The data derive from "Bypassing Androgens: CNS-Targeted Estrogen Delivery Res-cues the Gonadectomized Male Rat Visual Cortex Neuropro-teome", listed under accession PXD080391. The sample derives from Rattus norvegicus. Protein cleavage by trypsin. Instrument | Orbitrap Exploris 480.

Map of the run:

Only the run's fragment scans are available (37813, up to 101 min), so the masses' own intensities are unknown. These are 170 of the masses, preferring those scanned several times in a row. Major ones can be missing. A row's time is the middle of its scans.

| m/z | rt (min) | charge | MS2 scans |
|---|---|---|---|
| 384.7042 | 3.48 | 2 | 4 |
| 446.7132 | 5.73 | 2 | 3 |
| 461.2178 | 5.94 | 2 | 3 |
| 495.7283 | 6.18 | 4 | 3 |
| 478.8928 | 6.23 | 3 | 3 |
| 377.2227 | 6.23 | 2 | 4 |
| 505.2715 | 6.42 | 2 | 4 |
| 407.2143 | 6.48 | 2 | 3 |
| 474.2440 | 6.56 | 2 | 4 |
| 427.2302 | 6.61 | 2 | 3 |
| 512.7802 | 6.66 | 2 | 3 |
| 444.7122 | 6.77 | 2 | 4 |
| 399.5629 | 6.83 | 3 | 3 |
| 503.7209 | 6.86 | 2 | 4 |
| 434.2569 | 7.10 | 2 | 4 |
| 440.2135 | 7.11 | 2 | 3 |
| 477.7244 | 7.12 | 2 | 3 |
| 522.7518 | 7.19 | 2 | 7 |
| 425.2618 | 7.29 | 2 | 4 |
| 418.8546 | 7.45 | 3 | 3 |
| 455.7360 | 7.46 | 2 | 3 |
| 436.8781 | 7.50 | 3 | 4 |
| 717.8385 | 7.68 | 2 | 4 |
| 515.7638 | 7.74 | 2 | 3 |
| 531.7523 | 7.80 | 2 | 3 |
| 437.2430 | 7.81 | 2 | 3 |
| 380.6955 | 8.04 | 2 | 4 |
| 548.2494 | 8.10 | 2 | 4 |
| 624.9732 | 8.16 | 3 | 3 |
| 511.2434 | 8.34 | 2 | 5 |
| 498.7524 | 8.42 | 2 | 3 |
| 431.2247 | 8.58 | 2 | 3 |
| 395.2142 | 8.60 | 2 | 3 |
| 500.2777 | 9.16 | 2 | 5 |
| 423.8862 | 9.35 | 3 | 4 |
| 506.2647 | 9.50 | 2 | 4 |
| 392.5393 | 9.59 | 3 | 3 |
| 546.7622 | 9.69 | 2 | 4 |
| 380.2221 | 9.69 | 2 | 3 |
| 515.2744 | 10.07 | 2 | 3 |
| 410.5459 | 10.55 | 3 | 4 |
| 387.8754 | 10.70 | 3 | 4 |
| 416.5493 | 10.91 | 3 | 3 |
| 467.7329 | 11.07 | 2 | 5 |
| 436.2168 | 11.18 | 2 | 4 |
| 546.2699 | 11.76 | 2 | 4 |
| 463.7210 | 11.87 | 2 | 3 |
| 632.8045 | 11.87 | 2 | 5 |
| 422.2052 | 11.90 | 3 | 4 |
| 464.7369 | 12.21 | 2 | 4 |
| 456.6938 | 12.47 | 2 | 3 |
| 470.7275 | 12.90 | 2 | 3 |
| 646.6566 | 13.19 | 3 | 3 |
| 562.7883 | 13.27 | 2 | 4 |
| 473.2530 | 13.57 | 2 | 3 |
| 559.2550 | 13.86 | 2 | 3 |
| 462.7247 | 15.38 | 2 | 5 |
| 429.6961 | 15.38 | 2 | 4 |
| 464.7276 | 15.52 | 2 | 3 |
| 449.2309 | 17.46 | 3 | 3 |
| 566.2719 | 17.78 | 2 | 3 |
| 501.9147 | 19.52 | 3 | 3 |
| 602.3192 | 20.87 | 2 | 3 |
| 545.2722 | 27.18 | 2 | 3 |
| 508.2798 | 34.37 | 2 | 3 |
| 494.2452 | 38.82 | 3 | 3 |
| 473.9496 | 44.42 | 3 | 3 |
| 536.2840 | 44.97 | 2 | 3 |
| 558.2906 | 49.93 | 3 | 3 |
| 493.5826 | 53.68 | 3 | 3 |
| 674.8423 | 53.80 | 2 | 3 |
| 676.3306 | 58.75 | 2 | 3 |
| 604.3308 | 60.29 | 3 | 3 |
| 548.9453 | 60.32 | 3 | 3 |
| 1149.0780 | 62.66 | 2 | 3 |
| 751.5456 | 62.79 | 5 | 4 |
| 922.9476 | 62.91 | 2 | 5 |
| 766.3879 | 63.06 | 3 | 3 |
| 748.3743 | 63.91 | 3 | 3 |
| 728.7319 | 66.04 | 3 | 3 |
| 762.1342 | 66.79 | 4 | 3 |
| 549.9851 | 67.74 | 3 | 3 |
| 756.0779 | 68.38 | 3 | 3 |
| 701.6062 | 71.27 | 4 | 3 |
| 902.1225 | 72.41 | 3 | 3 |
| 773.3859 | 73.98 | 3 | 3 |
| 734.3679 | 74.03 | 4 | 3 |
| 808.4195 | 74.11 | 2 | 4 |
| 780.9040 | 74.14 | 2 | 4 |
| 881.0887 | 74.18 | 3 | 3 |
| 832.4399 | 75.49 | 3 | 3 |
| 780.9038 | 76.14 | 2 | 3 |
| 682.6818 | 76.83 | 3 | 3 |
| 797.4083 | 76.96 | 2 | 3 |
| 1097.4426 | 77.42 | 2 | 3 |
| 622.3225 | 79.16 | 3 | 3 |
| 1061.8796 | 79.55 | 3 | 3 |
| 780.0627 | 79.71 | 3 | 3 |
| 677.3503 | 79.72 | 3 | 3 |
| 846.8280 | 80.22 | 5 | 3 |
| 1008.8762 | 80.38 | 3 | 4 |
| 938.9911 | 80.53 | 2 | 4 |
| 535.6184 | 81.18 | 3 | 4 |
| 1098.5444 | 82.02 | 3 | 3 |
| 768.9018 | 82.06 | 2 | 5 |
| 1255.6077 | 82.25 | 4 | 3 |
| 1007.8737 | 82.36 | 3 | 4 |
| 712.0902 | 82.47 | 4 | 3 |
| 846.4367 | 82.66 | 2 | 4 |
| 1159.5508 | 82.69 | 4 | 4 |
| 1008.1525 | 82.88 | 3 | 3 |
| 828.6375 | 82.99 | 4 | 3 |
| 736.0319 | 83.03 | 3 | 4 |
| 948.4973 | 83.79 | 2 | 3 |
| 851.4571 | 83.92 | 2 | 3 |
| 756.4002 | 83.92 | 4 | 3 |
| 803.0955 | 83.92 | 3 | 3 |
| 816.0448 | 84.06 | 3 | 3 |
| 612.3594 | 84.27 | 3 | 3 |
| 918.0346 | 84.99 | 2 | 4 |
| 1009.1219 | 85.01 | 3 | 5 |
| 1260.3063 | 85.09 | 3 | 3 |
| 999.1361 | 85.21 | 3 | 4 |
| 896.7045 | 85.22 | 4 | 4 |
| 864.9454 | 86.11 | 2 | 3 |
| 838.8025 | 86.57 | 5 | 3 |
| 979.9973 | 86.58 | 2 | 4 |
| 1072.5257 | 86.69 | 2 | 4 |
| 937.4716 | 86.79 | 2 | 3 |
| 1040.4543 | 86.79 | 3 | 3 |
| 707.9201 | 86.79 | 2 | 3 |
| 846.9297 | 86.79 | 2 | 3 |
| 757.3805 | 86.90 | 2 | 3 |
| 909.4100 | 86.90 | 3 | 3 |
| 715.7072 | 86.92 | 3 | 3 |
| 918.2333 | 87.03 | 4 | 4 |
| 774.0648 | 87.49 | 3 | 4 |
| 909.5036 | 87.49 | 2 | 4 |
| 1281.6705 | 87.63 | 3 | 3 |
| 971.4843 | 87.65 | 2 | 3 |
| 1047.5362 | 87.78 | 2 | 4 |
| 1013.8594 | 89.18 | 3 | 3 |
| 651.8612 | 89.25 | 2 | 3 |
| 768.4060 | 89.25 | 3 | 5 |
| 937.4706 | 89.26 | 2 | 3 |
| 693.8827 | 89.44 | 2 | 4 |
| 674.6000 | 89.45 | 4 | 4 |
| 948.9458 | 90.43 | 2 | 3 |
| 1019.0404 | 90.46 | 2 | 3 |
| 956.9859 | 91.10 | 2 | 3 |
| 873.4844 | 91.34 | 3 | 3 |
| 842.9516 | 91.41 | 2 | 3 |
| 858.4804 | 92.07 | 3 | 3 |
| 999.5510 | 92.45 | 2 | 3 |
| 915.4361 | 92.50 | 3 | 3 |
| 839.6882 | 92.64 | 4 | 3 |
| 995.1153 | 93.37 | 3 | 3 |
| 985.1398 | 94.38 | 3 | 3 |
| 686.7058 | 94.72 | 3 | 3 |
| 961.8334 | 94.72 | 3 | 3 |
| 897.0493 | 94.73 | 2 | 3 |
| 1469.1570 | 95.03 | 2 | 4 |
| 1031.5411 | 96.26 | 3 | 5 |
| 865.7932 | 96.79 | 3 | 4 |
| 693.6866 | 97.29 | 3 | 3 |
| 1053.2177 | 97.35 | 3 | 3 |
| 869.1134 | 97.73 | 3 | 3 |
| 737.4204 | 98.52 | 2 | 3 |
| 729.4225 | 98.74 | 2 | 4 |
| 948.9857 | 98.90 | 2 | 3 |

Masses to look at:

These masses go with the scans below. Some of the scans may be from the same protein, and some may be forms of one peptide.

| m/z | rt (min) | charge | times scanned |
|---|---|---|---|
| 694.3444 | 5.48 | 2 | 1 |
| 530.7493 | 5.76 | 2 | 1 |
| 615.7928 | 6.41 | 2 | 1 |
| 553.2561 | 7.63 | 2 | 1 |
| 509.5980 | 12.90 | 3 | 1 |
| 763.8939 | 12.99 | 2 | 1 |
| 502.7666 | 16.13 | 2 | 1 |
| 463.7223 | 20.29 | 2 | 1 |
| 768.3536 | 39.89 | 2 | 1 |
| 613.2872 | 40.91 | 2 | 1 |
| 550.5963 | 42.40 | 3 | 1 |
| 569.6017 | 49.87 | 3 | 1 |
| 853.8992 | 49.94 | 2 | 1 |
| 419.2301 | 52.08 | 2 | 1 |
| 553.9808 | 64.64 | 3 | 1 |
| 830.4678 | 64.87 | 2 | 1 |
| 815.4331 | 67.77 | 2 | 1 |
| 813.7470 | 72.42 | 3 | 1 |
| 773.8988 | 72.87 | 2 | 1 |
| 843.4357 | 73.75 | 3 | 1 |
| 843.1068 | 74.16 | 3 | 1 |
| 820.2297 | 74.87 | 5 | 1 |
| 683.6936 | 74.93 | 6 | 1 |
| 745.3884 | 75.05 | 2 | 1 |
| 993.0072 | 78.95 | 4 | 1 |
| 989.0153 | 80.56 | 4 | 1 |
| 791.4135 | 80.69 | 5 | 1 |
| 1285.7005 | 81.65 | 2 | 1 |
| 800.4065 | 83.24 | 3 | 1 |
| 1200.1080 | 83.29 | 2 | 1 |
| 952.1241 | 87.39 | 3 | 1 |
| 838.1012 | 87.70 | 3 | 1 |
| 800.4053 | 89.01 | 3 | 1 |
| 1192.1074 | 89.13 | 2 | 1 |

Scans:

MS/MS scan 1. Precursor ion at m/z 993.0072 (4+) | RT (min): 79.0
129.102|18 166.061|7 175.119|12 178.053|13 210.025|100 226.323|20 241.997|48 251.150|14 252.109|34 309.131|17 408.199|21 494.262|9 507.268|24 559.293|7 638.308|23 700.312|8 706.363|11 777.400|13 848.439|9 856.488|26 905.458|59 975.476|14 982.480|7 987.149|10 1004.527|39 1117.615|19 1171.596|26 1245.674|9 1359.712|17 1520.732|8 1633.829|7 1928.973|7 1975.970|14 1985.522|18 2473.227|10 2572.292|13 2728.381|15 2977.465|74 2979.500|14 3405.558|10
Fragment ions: 175.119: y_1, 856.488: y_8, 251.150: b_2, 1520.732: b_12, 1633.829: b_13
First choice: IHEEEVRELQEQLAQQQVHVEM[Oxidation]DVAKPDLTAALR
Estimated confidence: 0.60
Other contenders: none close
Likely interfering peptide: NHGVVMPDANKENTLNQLVGAAFGAAGQR [z=3] - 252.109: b_2, 309.131: b_3, 408.199: b_4, 507.268: b_5, 559.293: y_6, 638.308: b_6, 706.363: y_7, 777.400: y_8, 848.439: y_9, 905.458: y_10, 1004.527: y_11, 1117.615: y_12, 1245.674: y_13, 1359.712: y_14, 1975.970: b_18, 2473.227: y_24, 2572.292: y_25, 2728.381: y_27

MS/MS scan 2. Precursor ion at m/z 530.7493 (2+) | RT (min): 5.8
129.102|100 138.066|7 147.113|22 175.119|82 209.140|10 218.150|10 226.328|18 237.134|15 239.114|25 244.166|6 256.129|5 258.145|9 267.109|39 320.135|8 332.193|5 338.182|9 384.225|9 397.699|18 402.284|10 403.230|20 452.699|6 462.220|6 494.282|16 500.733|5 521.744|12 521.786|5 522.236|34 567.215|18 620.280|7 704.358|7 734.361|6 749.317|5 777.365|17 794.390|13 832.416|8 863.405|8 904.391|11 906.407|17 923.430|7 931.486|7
Fragment ions: 175.119: y_1, 494.282: y_3, 794.390: y_6, 397.699: y_6++, 923.430: y_7, 462.220: y_7++, 267.109: b_2, 567.215: b_5, 777.365: y_6-NH3, 906.407: y_7-NH3, 320.135: b_3-H2O, 239.114: a_2, 521.744: p-H2O++, 522.236: p-NH3++
First choice: HEANDYRR
Estimated confidence: 0.99
Other contenders: none close

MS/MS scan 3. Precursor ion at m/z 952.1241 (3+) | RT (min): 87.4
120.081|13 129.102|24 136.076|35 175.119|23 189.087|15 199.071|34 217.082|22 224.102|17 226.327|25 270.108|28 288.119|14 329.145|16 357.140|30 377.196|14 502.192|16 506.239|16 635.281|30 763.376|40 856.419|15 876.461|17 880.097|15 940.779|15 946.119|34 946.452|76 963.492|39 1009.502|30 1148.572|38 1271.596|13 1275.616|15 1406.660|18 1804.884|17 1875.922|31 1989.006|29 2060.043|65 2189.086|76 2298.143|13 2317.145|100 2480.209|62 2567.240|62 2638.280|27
Fragment ions: 175.119: y_1, 377.196: y_3, 506.239: y_4, 635.281: y_5, 763.376: y_6, 876.461: y_7, 963.492: y_8, 1148.572: y_10, 1406.660: y_12, 1804.884: y_15, 1875.922: y_16, 1989.006: y_17, 2060.043: y_18, 2189.086: y_19, 2317.145: y_20, 2480.209: y_21, 2567.240: y_22, 856.419: y_22+++, 2638.280: y_23, 880.097: y_23+++, 217.082: b_2, 288.119: b_3, 1275.616: y_22-NH3++, 199.071: b_2-H2O, 270.108: b_3-H2O, 357.140: b_4-H2O, 189.087: a_2, 946.119: p-H2O+++, 329.145: QEA internal, 136.076: immonium Y, 946.452: p-H2O+++ M+1
First choice: ESASYQEALARLEEEGQSLKEEMAR
Estimated confidence: 0.99
Other contenders: none close

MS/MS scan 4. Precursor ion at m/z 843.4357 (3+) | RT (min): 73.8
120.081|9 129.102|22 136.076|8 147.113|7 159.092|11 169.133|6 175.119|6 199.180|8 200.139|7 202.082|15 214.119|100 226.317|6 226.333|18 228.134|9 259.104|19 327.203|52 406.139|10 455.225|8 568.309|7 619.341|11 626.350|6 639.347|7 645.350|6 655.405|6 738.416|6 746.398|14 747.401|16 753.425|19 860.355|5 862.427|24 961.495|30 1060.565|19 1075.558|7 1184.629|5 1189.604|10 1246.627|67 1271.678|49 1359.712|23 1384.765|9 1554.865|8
Fragment ions: 147.113: y_1, 645.350: y_5, 746.398: y_6, 1075.558: y_9, 1271.678: y_11, 1384.765: y_12, 1554.865: y_14, 202.082: b_2, 259.104: b_3, 406.139: b_4, 860.355: b_10, 129.102: y_1-H2O, 214.119: AAA internal, 327.203: AAAI internal, 455.225: PSGAAA internal, 747.401: y_6 M+1
First choice: NSGM[Oxidation]PSGAAAIAVLPVTLDTPMNRK via the M+1 peak
Estimated confidence: 0.90
Other contenders: none close

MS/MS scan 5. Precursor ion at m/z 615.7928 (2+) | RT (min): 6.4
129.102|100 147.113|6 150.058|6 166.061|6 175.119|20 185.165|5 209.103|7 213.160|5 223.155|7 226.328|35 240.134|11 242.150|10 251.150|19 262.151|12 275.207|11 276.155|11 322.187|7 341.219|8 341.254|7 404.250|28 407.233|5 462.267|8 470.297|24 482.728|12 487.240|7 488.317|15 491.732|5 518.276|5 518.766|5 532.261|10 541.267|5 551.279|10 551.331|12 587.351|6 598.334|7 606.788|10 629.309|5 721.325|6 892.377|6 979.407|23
Fragment ions: 150.058: y_1, 629.309: y_5, 551.279: y_9++, 491.732: b_8++, 541.267: b_9++, 721.325: b_6-H2O, 482.728: b_8-H2O++, 532.261: b_9-H2O++, 606.788: p-H2O++
First choice: ESKQEHKDVM
Estimated confidence: 0.90
Other contenders: none close

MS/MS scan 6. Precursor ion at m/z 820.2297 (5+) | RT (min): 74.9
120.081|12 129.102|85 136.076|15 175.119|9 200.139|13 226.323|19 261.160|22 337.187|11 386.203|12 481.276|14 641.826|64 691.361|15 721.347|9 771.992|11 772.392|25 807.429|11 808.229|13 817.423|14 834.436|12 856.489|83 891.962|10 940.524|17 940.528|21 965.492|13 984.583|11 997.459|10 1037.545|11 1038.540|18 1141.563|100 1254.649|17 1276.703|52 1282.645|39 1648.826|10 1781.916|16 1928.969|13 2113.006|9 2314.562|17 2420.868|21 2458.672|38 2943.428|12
Fragment ions: 175.119: y_1, 856.489: y_8, 984.583: y_9, 1781.916: y_16, 771.992: y_33^5, 1648.826: b_13, 2943.428: b_24, 807.429: p-CH4SO^5
First choice: KIHEEEVRELQEQLAQQQVHVEM[Oxidation]DVAKPDLTAALR
Estimated confidence: 0.60
Other contenders: none close

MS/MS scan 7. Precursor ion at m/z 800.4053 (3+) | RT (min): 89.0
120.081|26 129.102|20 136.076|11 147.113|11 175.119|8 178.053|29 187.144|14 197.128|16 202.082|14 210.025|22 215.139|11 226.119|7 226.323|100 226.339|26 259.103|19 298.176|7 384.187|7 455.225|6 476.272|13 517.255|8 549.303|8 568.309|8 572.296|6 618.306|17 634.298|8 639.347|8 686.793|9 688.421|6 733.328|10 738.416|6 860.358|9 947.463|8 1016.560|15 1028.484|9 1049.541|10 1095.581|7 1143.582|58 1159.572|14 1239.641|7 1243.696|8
Fragment ions: 175.119: y_1, 517.255: y_4, 618.306: y_5, 733.328: y_6, 947.463: y_8, 1143.582: y_10, 572.296: y_10++, 202.082: b_2, 259.103: b_3, 860.358: b_10, 1239.641: y_11-NH3, 298.176: PVT internal, 384.187: PSGAA internal, 455.225: PSGAAA internal
First choice: NSGM[Oxidation]PSGAAAIAVLPVTLDTPMNR
Estimated confidence: 0.90
Other contenders: none close

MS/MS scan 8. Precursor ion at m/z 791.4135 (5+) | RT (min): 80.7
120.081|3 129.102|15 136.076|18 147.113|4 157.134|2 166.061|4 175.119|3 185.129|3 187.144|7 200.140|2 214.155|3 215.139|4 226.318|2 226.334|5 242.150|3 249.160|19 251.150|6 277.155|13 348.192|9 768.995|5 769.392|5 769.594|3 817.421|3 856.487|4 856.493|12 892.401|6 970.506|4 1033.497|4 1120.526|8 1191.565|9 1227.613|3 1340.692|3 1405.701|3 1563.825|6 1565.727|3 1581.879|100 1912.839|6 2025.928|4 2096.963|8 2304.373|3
Fragment ions: 175.119: y_1, 856.487: y_8, 251.150: b_2, 817.421: b_13++
First choice: IHEEEVRELQEQLAQQQVHVEMDVAKPDLTAALR
Estimated confidence: 0.60
Other contenders: none close
Likely interfering peptide: YLALESMC[Carbamidomethyl]TLASSEFSHEAVK [z=3] - 147.113: y_1, 277.155: b_2, 348.192: b_3, 1033.497: y_9, 1120.526: y_10, 1191.565: y_11, 1405.701: y_13, 1565.727: y_14, 1912.839: y_17, 2025.928: y_18, 2096.963: y_19

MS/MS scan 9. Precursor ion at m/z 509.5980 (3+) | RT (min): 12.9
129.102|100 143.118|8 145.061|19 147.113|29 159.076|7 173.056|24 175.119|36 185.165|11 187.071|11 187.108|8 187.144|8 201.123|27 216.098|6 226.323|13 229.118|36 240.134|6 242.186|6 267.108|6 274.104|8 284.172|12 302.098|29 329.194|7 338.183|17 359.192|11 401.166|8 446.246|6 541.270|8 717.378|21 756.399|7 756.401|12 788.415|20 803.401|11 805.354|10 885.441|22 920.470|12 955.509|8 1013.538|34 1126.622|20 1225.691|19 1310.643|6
Fragment ions: 147.113: y_1, 284.172: y_2, 541.270: y_4, 756.399: y_6, 885.441: y_7, 1013.538: y_8, 1126.622: y_9, 1225.691: y_10, 173.056: b_2, 302.098: b_3, 401.166: b_4, 129.102: y_1-H2O, 145.061: a_2, 274.104: a_3
First choice: DGEVIKESKQEHK
Estimated confidence: 0.99
Other contenders: none close

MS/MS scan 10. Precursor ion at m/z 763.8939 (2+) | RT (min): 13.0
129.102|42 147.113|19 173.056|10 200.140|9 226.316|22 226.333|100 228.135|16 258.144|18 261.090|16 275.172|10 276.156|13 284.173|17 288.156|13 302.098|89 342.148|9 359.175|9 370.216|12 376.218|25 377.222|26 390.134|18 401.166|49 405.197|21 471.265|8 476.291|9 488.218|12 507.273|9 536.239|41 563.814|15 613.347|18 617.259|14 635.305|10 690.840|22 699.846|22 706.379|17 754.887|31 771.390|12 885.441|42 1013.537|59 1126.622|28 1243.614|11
The same neutral mass as scan 9, in a different charge state and at about the same time. Recurring here: that scan's b_2, b_3, b_4, y_1, y_2, y_7, y_8 and y_9.
Fragment ions: 147.113: y_1, 284.173: y_2, 885.441: y_7, 1013.537: y_8, 507.273: y_8++, 1126.622: y_9, 563.814: y_9++, 613.347: y_10++, 706.379: y_12++, 173.056: b_2, 302.098: b_3, 401.166: b_4, 771.390: b_7, 1243.614: b_11, 690.840: b_12++, 129.102: y_1-H2O, 754.887: p-H2O++, 258.144: KE internal
First choice: DGEVIKESKQEHK
Estimated confidence: 0.99
Other contenders: none close

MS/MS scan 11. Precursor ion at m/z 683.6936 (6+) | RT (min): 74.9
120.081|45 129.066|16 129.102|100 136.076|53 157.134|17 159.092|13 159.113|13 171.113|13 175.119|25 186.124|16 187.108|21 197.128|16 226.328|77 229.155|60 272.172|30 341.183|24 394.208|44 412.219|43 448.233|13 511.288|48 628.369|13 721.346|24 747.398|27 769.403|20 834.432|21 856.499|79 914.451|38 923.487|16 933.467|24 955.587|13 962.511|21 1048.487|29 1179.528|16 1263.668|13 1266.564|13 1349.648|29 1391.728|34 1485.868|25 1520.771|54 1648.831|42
Fragment ions: 175.119: y_1, 341.183: b_8+++, 1263.668: b_10, 1391.728: b_11, 1520.771: b_12, 1648.831: b_13, 412.219: AKPD internal
First choice: KIHEEEVRELQEQLAQQQVHVEM[Oxidation]DVAKPDLTAALR
Estimated confidence: 0.60
Other contenders: none close

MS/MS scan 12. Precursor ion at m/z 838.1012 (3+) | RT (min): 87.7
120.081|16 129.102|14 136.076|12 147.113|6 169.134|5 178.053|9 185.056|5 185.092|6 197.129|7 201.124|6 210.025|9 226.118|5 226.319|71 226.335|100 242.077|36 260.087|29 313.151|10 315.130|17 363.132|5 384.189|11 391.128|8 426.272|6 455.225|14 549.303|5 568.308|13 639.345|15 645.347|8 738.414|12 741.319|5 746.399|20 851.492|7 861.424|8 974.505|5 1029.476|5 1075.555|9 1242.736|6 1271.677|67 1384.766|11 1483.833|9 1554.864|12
Fragment ions: 147.113: y_1, 645.347: y_5, 746.399: y_6, 861.424: y_7, 974.505: y_8, 1075.555: y_9, 1271.677: y_11, 1384.766: y_12, 1483.833: y_13, 1554.864: y_14, 260.087: b_3, 391.128: b_4, 129.102: y_1-H2O, 185.056: b_2-H2O, 242.077: b_3-H2O, 363.132: a_4, 313.151: PSGA internal, 384.189: PSGAA internal, 455.225: PSGAAA internal
First choice: N[Deamidated]SGMPSGAAAIAVLPVTLDTPMNRK
Estimated confidence: 0.95
Other contenders: none close

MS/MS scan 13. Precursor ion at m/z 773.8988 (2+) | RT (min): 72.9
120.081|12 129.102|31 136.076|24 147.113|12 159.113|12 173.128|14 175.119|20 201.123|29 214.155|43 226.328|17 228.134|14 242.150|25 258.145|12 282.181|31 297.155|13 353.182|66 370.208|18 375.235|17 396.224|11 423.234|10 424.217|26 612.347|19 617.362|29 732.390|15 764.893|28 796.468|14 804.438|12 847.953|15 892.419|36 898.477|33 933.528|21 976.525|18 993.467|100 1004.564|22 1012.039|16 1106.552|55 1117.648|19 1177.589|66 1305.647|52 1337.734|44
Fragment ions: 175.119: y_1, 375.235: y_3, 617.362: y_5, 732.390: y_6, 892.419: y_7, 993.467: y_8, 1106.552: y_9, 1177.589: y_10, 1305.647: y_11, 242.150: b_2, 370.208: b_3, 353.182: b_3-NH3, 423.234: b_4-H2O, 424.217: b_4-NH3, 214.155: a_2, 764.893: p-H2O++
First choice: QLQALTC[Carbamidomethyl]DLESLR
Estimated confidence: 0.99
Other contenders: none close
Likely interfering peptide: ISVAGVTSGNVGYLAHAIHQVTK [z=3] - 147.113: y_1, 201.123: b_2, 612.347: y_5, 796.468: y_7, 933.528: y_8, 1004.564: y_9, 1117.648: y_10, 1337.734: y_12

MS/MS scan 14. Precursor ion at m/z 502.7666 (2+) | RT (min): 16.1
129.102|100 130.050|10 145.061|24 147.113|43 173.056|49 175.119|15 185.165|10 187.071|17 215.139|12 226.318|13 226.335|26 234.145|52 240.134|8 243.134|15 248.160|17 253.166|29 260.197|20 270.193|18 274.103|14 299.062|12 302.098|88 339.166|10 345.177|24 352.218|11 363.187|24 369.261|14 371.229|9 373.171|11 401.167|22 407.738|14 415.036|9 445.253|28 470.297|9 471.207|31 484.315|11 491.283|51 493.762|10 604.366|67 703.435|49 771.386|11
Compared with scan 9, the neutral mass is about 522.25 Da lighter. Shared peaks include scan 9's b_2, b_3, b_4 and y_1. Moved by the same mass: scan 9's y_6 to 234.145 (y_2 here), y_7 to 363.187 (y_3 here), y_8 to 491.283 (y_4 here), y_9 to 604.366 (y_5 here), y_10 to 703.435 (y_6 here).
Fragment ions: 147.113: y_1, 234.145: y_2, 363.187: y_3, 491.283: y_4, 604.366: y_5, 703.435: y_6, 352.218: y_6++, 445.253: y_8++, 173.056: b_2, 302.098: b_3, 401.167: b_4, 771.386: b_7, 129.102: y_1-H2O, 345.177: y_3-H2O, 407.738: y_7-H2O++, 145.061: a_2, 274.103: a_3, 373.171: a_4, 493.762: p-H2O++, 187.071: GE internal, 371.229: IKE internal, 470.297: EVIK internal
First choice: DGEVIKESK
Estimated confidence: 0.99
Other contenders: none close

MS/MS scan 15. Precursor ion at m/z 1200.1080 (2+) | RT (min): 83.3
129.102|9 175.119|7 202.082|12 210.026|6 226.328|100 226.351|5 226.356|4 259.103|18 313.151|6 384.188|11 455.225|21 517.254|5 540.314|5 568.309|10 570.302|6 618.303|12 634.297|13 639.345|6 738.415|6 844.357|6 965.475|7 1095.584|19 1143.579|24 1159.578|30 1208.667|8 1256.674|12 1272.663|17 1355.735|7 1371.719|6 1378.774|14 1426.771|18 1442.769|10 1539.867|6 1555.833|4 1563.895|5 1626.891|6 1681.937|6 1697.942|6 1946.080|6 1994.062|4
Fragment ions: 175.119: y_1, 634.297: y_5, 1159.578: y_10, 1272.663: y_11, 1371.719: y_12, 1442.769: y_13, 1626.891: y_15, 1697.942: y_16, 202.082: b_2, 259.103: b_3, 844.357: b_10, 570.302: y_5-CH4SO, 1095.584: y_10-CH4SO, 1208.667: y_11-CH4SO, 1378.774: y_13-CH4SO, 1946.080: y_20-CH4SO, 313.151: PSGA internal, 384.188: PSGAA internal, 455.225: PSGAAA internal
First choice: NSGMPSGAAAIAVLPVTLDTPM[Oxidation]NR
Estimated confidence: 0.50
Other contenders: NSGM[Oxidation]PSGAAAIAVLPVTLDTPMNR 0.40

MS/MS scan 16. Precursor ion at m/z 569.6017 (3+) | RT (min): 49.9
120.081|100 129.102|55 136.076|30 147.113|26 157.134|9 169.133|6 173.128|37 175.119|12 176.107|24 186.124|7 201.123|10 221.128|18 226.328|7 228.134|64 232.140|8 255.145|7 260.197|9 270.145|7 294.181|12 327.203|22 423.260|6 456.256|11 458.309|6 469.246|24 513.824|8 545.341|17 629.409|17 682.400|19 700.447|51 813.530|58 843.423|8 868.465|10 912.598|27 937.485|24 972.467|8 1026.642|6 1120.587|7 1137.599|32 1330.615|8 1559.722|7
Fragment ions: 147.113: y_1, 260.197: y_2, 423.260: y_3, 843.423: y_6, 972.467: y_7, 1330.615: y_10, 1559.722: y_12, 129.102: y_1-H2O, 221.128: a_2, 120.081: immonium F, 136.076: immonium Y
First choice: FTQDDKEYQEYLK
Estimated confidence: 0.99
Other contenders: none close
Likely interfering peptide: LNVLANVIRK [z=2] - 228.134: b_2, 327.203: b_3, 629.409: y_5, 700.447: y_6, 813.530: y_7, 912.598: y_8, 1026.642: y_9

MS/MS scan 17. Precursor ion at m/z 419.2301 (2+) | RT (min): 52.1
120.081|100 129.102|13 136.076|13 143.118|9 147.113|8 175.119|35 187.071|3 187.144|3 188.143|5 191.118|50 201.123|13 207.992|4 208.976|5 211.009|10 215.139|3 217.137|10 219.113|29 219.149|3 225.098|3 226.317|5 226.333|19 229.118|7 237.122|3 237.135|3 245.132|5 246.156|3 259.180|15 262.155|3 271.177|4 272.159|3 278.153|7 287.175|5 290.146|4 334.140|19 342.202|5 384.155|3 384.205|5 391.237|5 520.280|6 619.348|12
Fragment ions: 147.113: y_1, 278.153: y_2, 391.237: y_3, 520.280: y_4, 619.348: y_5, 219.113: b_2, 129.102: y_1-H2O, 191.118: a_2, 201.123: VE-CO internal, 217.137: LM-CO internal, 229.118: VE internal, 245.132: LM internal, 342.202: VEL internal, 120.081: immonium F
First choice: AFVELMK
Estimated confidence: 0.99
Other contenders: none close

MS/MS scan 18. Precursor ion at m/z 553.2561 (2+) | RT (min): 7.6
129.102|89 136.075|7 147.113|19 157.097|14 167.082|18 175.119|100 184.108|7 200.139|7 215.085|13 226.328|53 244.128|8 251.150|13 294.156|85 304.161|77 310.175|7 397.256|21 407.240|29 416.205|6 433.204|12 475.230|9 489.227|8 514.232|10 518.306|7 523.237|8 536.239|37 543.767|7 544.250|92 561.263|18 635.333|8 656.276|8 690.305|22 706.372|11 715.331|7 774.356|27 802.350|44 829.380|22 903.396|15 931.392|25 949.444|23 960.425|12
Fragment ions: 175.119: y_1, 304.161: y_2, 433.204: y_3, 561.263: y_4, 690.305: y_5, 489.227: y_7++, 416.205: b_3, 802.350: b_6, 931.392: b_7, 829.380: y_6-NH3, 960.425: y_7-NH3, 656.276: b_5-NH3, 774.356: a_6, 903.396: a_7, 544.250: p-H2O++
First choice: QMREQEER
Estimated confidence: 0.99
Other contenders: none close

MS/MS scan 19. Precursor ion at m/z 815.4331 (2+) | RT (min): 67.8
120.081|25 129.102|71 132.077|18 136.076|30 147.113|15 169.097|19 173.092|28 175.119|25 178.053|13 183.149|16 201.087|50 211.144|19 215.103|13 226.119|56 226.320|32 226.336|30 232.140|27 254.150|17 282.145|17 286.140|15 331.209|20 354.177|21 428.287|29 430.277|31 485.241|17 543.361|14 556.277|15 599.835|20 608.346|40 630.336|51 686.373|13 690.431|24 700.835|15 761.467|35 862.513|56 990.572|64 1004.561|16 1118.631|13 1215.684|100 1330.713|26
Fragment ions: 175.119: y_1, 232.140: y_2, 331.209: y_3, 430.277: y_4, 543.361: y_5, 690.431: y_6, 761.467: y_7, 862.513: y_8, 990.572: y_9, 1118.631: y_10, 1215.684: y_11, 608.346: y_11++, 1330.713: y_12, 201.087: b_2, 599.835: y_11-NH3++, 282.145: b_3-H2O, 173.092: a_2, 215.103: VD internal, 226.119: PQ internal, 286.140: AVD internal, 354.177: PQQ internal, 120.081: immonium F
First choice: EAVDPQQTAFIVVGR
Estimated confidence: 0.99
Other contenders: none close

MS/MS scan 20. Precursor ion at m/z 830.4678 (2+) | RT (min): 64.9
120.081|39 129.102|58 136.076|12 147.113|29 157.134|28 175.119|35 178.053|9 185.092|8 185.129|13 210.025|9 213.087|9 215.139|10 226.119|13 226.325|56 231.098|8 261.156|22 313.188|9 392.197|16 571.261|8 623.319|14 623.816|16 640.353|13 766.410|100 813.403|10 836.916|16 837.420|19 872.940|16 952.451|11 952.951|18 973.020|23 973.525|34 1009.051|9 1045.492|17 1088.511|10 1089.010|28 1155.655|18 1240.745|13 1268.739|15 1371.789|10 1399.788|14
Fragment ions: 147.113: y_1, 261.156: y_2, 392.197: y_3, 1155.655: b_11, 1268.739: b_12, 1399.788: b_13, 129.102: y_1-H2O, 1240.745: a_12, 1371.789: a_13
First choice: VSVTIRPGMTLLMNK
Estimated confidence: 0.90
Other contenders: none close

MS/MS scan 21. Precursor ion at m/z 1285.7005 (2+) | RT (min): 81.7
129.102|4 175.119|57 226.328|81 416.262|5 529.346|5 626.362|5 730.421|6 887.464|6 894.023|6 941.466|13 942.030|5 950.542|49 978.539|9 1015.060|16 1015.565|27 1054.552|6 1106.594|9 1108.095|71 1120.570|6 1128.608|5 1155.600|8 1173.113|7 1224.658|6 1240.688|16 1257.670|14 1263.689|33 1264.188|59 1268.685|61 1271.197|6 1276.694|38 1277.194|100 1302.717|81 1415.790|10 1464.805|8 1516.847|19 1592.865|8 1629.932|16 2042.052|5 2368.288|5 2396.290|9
Fragment ions: 175.119: y_1, 416.262: y_3, 529.346: y_4, 730.421: y_6, 978.539: y_8, 1106.594: y_9, 1302.717: y_11, 1415.790: y_12, 1516.847: y_13, 1629.932: y_14, 950.542: y_16++, 1015.060: y_17++, 1108.095: y_19++, 941.466: b_8, 1054.552: b_9, 1155.600: b_10, 1268.685: b_11, 1464.805: b_13, 1592.865: b_14, 2042.052: b_18, 2396.290: b_21, 626.362: y_5-NH3, 942.030: y_16-NH3++, 1240.688: a_11, 2368.288: a_21, 1276.694: p-H2O++, 1277.194: p-NH3++, 1015.565: y_17++ M+1
First choice: LLEGEENRITIPVQTFSNLQIR
Estimated confidence: 0.99
Other contenders: none close

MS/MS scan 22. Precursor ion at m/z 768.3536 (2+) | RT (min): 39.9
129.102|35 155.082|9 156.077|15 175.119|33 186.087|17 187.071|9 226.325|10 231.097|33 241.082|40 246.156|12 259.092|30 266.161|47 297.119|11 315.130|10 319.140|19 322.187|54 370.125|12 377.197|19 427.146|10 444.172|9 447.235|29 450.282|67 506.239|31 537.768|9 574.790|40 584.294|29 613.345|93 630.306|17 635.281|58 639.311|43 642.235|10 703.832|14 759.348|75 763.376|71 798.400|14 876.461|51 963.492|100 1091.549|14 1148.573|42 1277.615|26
Relative to scan 3, this peptide measures about 1318.66 Da lighter. Shared peaks include scan 3's y_1, y_3, y_4, y_5, y_6, y_7, y_8 and y_10.
Fragment ions: 175.119: y_1, 246.156: y_2, 377.197: y_3, 506.239: y_4, 635.281: y_5, 763.376: y_6, 876.461: y_7, 963.492: y_8, 1091.549: y_9, 1148.573: y_10, 574.790: y_10++, 1277.615: y_11, 639.311: y_11++, 703.832: y_12++, 259.092: b_2, 537.768: y_9-NH3++, 630.306: y_11-H2O++, 241.082: b_2-H2O, 370.125: b_3-H2O, 427.146: b_4-H2O, 642.235: b_6-H2O, 231.097: a_2, 759.348: p-H2O++, 186.087: GQ internal, 187.071: EG internal, 297.119: EGQ-H2O internal, 315.130: EGQ internal, 444.172: EEGQ internal
First choice: EEEGQSLKEEMAR
Estimated confidence: 0.99
Other contenders: none close

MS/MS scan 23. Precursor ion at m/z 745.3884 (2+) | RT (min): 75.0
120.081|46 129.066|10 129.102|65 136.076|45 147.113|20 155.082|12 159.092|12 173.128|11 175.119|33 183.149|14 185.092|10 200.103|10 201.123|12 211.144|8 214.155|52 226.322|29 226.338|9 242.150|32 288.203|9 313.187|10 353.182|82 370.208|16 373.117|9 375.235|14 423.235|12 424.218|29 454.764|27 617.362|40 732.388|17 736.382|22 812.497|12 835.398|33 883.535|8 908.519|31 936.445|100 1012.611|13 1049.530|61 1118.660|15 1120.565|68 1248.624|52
Relative to scan 13, the neutral mass is about 57.02 Da lighter. Shared peaks include that scan's b_2, b_3, y_1, y_3, y_5 and y_6. Shifted by that mass: scan 13's y_7 to 835.398, y_8 to 936.445, y_9 to 1049.530, y_10 to 1120.565, y_11 to 1248.624.
Fragment ions: 175.119: y_1, 288.203: y_2, 375.235: y_3, 617.362: y_5, 732.388: y_6, 835.398: y_7, 936.445: y_8, 1049.530: y_9, 1120.565: y_10, 1248.624: y_11, 242.150: b_2, 370.208: b_3, 353.182: b_3-NH3, 423.235: b_4-H2O, 424.218: b_4-NH3, 214.155: a_2, 736.382: p-H2O++, 173.128: SL-CO internal, 200.103: QA internal, 201.123: SL internal, 313.187: LQA internal
First choice: QLQALTCDLESLR
Estimated confidence: 0.99
Other contenders: none close

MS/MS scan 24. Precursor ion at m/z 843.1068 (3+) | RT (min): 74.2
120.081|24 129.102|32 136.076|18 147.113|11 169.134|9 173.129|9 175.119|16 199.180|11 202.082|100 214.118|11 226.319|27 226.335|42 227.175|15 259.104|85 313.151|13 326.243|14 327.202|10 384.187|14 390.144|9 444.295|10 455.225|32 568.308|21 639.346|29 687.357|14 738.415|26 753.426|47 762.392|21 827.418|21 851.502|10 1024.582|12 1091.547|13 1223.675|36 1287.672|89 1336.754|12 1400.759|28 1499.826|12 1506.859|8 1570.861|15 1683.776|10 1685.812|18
Fragment ions: 147.113: y_1, 762.392: y_6, 1091.547: y_9, 1287.672: y_11, 1400.759: y_12, 1499.826: y_13, 1570.861: y_14, 202.082: b_2, 259.104: b_3, 390.144: b_4, 129.102: y_1-H2O, 1223.675: y_11-CH4SO, 1336.754: y_12-CH4SO, 1506.859: y_14-CH4SO, 214.118: AAA internal, 313.151: PSGA internal, 327.202: AAAI internal, 384.187: PSGAA internal, 455.225: PSGAAA internal
First choice: NSGMPSGAAAIAVLPVTLDTPM[Oxidation]NRK
Estimated confidence: 0.90
Other contenders: none close

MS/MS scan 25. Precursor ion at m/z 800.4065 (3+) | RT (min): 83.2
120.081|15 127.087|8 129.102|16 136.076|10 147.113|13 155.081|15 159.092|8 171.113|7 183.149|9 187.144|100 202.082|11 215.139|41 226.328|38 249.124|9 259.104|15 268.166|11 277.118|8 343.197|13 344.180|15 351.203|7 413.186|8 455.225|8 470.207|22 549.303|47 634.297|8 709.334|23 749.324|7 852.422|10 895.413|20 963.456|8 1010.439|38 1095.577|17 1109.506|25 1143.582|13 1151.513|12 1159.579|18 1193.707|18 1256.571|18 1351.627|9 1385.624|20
Against scan 24, the neutral mass is about 128.10 Da lighter. Shared peaks include scan 24's b_2 and b_3. Moved by the same mass: that scan's y_6 to 634.297 (y_5 here), y_9 to 963.456 (y_8 here), y_11 to 1159.579 (y_10 here).
Fragment ions: 634.297: y_5, 749.324: y_6, 963.456: y_8, 1159.579: y_10, 202.082: b_2, 259.104: b_3, 1095.577: y_10-CH4SO
First choice: NSGMPSGAAAIAVLPVTLDTPM[Oxidation]NR
Estimated confidence: 0.90
Other contenders: none close

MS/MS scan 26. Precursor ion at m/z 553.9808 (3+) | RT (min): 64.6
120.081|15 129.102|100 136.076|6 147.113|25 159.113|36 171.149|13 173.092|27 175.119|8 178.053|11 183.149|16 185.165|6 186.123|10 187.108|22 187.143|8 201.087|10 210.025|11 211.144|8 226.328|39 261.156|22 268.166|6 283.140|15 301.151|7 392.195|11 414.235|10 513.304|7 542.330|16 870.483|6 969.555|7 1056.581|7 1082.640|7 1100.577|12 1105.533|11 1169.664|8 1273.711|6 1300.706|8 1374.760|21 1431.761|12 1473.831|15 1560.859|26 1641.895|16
The same neutral mass as scan 20, at another charge and at about the same time. Recurring here: that scan's y_1, y_2 and y_3.
Fragment ions: 147.113: y_1, 261.156: y_2, 392.195: y_3, 1273.711: y_11, 1374.760: y_12, 1473.831: y_13, 1560.859: y_14, 187.108: b_2, 129.102: y_1-H2O, 268.166: b_3-H2O, 159.113: a_2
First choice: VSVTIRPGMTLLMNK
Estimated confidence: 0.99
Other contenders: none close

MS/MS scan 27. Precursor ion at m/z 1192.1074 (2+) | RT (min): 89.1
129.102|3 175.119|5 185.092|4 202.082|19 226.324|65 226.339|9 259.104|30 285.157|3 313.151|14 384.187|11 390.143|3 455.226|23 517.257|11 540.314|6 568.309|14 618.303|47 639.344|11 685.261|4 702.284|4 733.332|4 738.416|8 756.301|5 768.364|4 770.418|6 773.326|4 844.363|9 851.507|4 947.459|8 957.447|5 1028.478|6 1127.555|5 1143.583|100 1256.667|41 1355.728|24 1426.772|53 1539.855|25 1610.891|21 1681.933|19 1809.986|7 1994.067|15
Against scan 7, the neutral mass is about 15.99 Da lighter. The peaks in common include scan 7's b_2, b_3, y_1, y_4, y_5, y_6, y_8 and y_10. Moved by the same mass: that scan's b_10 to 844.363.
Fragment ions: 175.119: y_1, 517.257: y_4, 618.303: y_5, 733.332: y_6, 947.459: y_8, 1143.583: y_10, 1256.667: y_11, 1355.728: y_12, 1426.772: y_13, 1539.855: y_14, 1610.891: y_15, 1681.933: y_16, 1809.986: y_18, 1994.067: y_20, 202.082: b_2, 259.104: b_3, 390.143: b_4, 702.284: b_8, 773.326: b_9, 844.363: b_10, 957.447: b_11, 1028.478: b_12, 1127.555: b_13, 685.261: b_8-NH3, 756.301: b_9-NH3, 185.092: PS internal, 313.151: PSGA internal, 384.187: PSGAA internal, 455.226: PSGAAA internal
First choice: NSGMPSGAAAIAVLPVTLDTPMNR
Estimated confidence: 0.99
Other contenders: none close

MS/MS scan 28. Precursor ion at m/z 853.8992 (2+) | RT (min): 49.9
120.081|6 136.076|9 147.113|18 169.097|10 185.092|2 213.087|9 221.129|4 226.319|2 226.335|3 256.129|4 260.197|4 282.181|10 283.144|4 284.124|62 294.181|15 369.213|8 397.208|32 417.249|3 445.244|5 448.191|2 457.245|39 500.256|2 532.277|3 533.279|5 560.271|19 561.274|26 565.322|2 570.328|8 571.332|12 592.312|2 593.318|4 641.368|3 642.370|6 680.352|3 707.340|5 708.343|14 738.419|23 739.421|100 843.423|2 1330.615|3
The same neutral mass as scan 16, in a different charge state and at about the same time. Recurring here: that scan's y_1, y_2, y_6 and y_10.
Fragment ions: 147.113: y_1, 260.197: y_2, 843.423: y_6, 1330.615: y_10, 221.129: a_2, 120.081: immonium F, 136.076: immonium Y
First choice: FTQDDKEYQEYLK
Estimated confidence: 0.90
Other contenders: none close

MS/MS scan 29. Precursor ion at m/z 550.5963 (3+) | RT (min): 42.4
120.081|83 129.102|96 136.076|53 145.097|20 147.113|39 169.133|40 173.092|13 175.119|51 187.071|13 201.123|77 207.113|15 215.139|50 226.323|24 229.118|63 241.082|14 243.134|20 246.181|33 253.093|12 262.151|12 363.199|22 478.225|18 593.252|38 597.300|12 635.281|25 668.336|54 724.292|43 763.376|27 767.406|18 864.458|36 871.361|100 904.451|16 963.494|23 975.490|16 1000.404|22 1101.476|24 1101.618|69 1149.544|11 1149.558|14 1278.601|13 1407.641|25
Compared with scan 22, this peptide measures about 114.07 Da heavier. Recurring here: scan 22's y_1, y_5, y_6 and y_8.
Fragment ions: 175.119: y_1, 635.281: y_5, 763.376: y_6, 963.494: y_8, 1149.558: y_10, 1278.601: y_11, 1407.641: y_12, 243.134: b_2, 215.139: a_2
First choice: LEEEGQ[Deamidated]SLKEEMAR
Estimated confidence: 0.95
Other contenders: none close

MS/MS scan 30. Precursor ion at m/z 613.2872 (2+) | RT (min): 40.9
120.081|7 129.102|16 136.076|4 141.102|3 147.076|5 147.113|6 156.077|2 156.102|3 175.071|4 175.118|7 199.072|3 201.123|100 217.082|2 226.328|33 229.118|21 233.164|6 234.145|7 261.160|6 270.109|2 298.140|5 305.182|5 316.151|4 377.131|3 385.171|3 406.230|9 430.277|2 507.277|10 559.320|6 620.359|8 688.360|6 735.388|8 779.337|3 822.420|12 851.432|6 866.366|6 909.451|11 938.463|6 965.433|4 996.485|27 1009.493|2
Compared with scan 3, the neutral mass is about 1628.79 Da lighter. The peaks in common include scan 3's b_2 and y_1. Shifted by that mass: scan 3's y_20 to 688.360 (y_6 here), y_21 to 851.432 (y_7 here), y_22 to 938.463 (y_8 here), y_23 to 1009.493 (y_9 here).
Fragment ions: 175.118: y_1, 430.277: y_4, 559.320: y_5, 688.360: y_6, 851.432: y_7, 938.463: y_8, 1009.493: y_9, 217.082: b_2, 199.072: b_2-H2O, 270.109: b_3-H2O, 136.076: immonium Y
First choice: ESASYQ[Deamidated]EALAR
Estimated confidence: 0.90
Other contenders: none close

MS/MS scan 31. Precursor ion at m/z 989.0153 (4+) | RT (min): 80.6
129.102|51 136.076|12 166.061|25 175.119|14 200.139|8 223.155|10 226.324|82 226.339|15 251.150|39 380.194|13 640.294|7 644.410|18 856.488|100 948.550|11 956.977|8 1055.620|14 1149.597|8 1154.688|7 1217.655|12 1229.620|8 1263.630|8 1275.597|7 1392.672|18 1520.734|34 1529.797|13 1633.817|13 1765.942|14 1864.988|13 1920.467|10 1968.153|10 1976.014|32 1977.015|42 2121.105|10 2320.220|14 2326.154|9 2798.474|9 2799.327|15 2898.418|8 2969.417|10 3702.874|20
Fragment ions: 175.119: y_1, 644.410: y_6, 856.488: y_8, 1055.620: y_10, 1154.688: y_11, 1529.797: y_14, 1765.942: y_16, 1864.988: y_17, 2121.105: y_19, 2320.220: y_21, 3702.874: y_32, 1920.467: y_33++, 251.150: b_2, 380.194: b_3, 1263.630: b_10, 1392.672: b_11, 1520.734: b_12, 1633.817: b_13, 2799.327: b_23, 2898.418: b_24, 2969.417: b_25, 1976.014: y_18-NH3, 223.155: a_2, 1977.015: p++, 200.139: AK internal
First choice: IHEEEVRELQEQLAQQQVHVEMDVAKPDLTAALR
Estimated confidence: 0.90
Other contenders: none close

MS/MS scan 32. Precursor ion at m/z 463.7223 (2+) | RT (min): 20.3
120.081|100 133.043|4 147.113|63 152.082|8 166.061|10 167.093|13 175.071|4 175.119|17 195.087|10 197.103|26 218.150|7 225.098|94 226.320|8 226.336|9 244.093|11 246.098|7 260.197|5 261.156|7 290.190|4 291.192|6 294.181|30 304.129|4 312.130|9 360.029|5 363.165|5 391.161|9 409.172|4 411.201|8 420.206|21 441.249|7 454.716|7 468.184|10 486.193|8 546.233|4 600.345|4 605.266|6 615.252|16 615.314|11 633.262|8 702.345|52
Fragment ions: 147.113: y_1, 294.181: y_2, 441.249: y_3, 615.314: y_5, 702.345: y_6, 420.206: y_7++, 225.098: b_2, 312.130: b_3, 486.193: b_5, 633.262: b_6, 411.201: y_7-H2O++, 468.184: b_5-H2O, 615.252: b_6-H2O, 197.103: a_2, 605.266: a_6, 454.716: p-H2O++, 175.071: SS internal, 409.172: SSSF internal, 120.081: immonium F
First choice: SHSSSFFK
Estimated confidence: 0.99
Other contenders: none close

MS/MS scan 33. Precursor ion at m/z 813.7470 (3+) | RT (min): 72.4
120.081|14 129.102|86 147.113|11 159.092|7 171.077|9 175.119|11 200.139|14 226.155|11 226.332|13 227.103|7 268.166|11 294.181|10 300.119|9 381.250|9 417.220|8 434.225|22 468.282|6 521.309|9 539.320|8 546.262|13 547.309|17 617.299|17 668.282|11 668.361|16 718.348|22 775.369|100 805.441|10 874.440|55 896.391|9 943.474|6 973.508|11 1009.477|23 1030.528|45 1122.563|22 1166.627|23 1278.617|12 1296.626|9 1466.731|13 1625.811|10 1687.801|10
Fragment ions: 175.119: y_1, 417.220: y_3, 546.262: y_4, 617.299: y_5, 718.348: y_6, 775.369: y_7, 874.440: y_8, 973.508: y_9, 1030.528: y_10, 896.391: b_8, 1009.477: b_9, 1122.563: b_10, 1296.626: b_12, 1466.731: b_14, 171.077: b_2-H2O, 300.119: b_3-H2O, 1278.617: b_12-H2O, 227.103: EP internal
First choice: STEPC[Carbamidomethyl]AHLLISSIGVVGTAEQNR
Estimated confidence: 0.99
Other contenders: none close

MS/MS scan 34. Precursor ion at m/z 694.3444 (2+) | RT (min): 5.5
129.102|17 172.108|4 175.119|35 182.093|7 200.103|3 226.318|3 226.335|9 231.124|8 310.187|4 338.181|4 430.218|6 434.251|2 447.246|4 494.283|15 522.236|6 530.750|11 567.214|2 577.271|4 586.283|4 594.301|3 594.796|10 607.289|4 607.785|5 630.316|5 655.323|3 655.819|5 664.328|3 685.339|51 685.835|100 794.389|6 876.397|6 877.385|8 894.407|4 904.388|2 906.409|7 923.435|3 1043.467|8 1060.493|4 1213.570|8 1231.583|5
Against scan 2, the neutral mass is about 327.19 Da heavier. The peaks in common include that scan's y_1, y_3, y_6 and y_7. Shifted by that mass: that scan's b_2 to 594.301 (b_5 here), b_5 to 894.407 (b_8 here).
Fragment ions: 175.119: y_1, 494.283: y_3, 794.389: y_6, 923.435: y_7, 1060.493: y_8, 530.750: y_8++, 594.796: y_9++, 630.316: y_10++, 200.103: b_2, 594.301: b_5, 894.407: b_8, 1213.570: b_10, 607.289: b_10++, 906.409: y_7-NH3, 1043.467: y_8-NH3, 522.236: y_8-NH3++, 586.283: y_9-NH3++, 182.093: b_2-H2O, 310.187: b_3-H2O, 447.246: b_4-H2O, 577.271: b_5-NH3, 876.397: b_8-H2O, 877.385: b_8-NH3, 172.108: a_2, 685.339: p-H2O++, 685.835: p-NH3++, 607.785: b_10++ M+1
First choice: QAKHEANDYRR
Estimated confidence: 0.99
Other contenders: none close

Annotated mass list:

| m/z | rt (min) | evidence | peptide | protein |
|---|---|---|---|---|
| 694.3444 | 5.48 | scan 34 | QAKHEANDYRR | Gfap |
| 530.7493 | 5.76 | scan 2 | HEANDYRR | Gfap |
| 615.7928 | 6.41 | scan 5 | ESKQEHKDVM | Gfap |
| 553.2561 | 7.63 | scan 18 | QMREQEER | Gfap |
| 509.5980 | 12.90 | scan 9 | DGEVIKESKQEHK | Gfap |
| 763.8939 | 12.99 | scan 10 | DGEVIKESKQEHK | Gfap |
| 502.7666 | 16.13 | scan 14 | DGEVIKESK | Gfap |
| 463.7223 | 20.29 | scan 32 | SHSSSFFK | Ddt |
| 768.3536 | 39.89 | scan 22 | EEEGQSLKEEMAR | Gfap |
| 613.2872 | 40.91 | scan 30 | ESASYQ[Deamidated]EALAR | Gfap |
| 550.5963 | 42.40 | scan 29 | LEEEGQ[Deamidated]SLKEEMAR | Gfap |
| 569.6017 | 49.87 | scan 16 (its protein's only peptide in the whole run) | FTQDDKEYQEYLK | Ramac (rests on one peptide) |
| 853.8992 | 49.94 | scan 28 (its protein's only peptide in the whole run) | FTQDDKEYQEYLK | Ramac (rests on one peptide) |
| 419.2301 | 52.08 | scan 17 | AFVELMK | Pgm3 |
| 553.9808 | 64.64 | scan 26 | VSVTIRPGMTLLMNK | Ddt |
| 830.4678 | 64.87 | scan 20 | VSVTIRPGMTLLMNK | Ddt |
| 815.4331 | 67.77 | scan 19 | EAVDPQQTAFIVVGR | Pgm3 |
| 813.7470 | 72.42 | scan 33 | STEPC[Carbamidomethyl]AHLLISSIGVVGTAEQNR | Ddt |
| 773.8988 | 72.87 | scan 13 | QLQALTC[Carbamidomethyl]DLESLR | Gfap |
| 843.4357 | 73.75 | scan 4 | NSGM[Oxidation]PSGAAAIAVLPVTLDTPMNRK via the M+1 peak | Qdpr |
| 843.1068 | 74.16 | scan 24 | NSGMPSGAAAIAVLPVTLDTPM[Oxidation]NRK | Qdpr |
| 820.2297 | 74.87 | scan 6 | KIHEEEVRELQEQLAQQQVHVEM[Oxidation]DVAKPDLTAALR (uncertain) | Gfap, if the peptide is right |
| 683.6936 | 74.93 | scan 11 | KIHEEEVRELQEQLAQQQVHVEM[Oxidation]DVAKPDLTAALR (uncertain) | Gfap, if the peptide is right |
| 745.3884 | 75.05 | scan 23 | QLQALTCDLESLR | Gfap |
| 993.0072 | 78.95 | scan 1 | IHEEEVRELQEQLAQQQVHVEM[Oxidation]DVAKPDLTAALR (uncertain) | Gfap, if the peptide is right |
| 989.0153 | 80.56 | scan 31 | IHEEEVRELQEQLAQQQVHVEMDVAKPDLTAALR | Gfap |
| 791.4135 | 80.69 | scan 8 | IHEEEVRELQEQLAQQQVHVEMDVAKPDLTAALR (uncertain) | Gfap, if the peptide is right |
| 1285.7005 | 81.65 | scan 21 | LLEGEENRITIPVQTFSNLQIR | Gfap |
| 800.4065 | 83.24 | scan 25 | NSGMPSGAAAIAVLPVTLDTPM[Oxidation]NR | Qdpr |
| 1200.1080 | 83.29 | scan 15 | NSGMPSGAAAIAVLPVTLDTPM[Oxidation]NR (site uncertain) | Qdpr |
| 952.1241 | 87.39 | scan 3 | ESASYQEALARLEEEGQSLKEEMAR | Gfap |
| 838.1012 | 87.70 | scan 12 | N[Deamidated]SGMPSGAAAIAVLPVTLDTPMNRK | Qdpr |
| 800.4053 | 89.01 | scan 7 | NSGM[Oxidation]PSGAAAIAVLPVTLDTPMNR | Qdpr |
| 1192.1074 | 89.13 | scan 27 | NSGMPSGAAAIAVLPVTLDTPMNR | Qdpr |

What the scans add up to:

- Scans 2, 3, 5, 9, 10, 13, 14, 18, 21, 22, 23, 29, 30, 31 and 34: 13 peptides of Glial fibrillary acidic protein (Gfap, P47819). These scans cover residues 201-234, 275-298, 307-314, 318-342, 367-388 and 415-430 of its 430 residues. Scans 1, 6, 8 and 11 may belong here too.
- Scans 4, 7, 12, 15, 24, 25 and 27: 2 peptides of Dihydropteridine reductase (Qdpr, P11348). These scans cover residues 165-189 of its 241 residues.
- Scans 17 and 19: 2 peptides of Phosphoacetylglucosamine mutase (Pgm3, A6I1U8). These scans cover residues 113-127 and 190-196 of its 552 residues.
- Scans 20, 26, 32 and 33: 3 peptides of D-dopachrome decarboxylase (Ddt, P80254). These scans cover residues 38-83 of its 118 residues.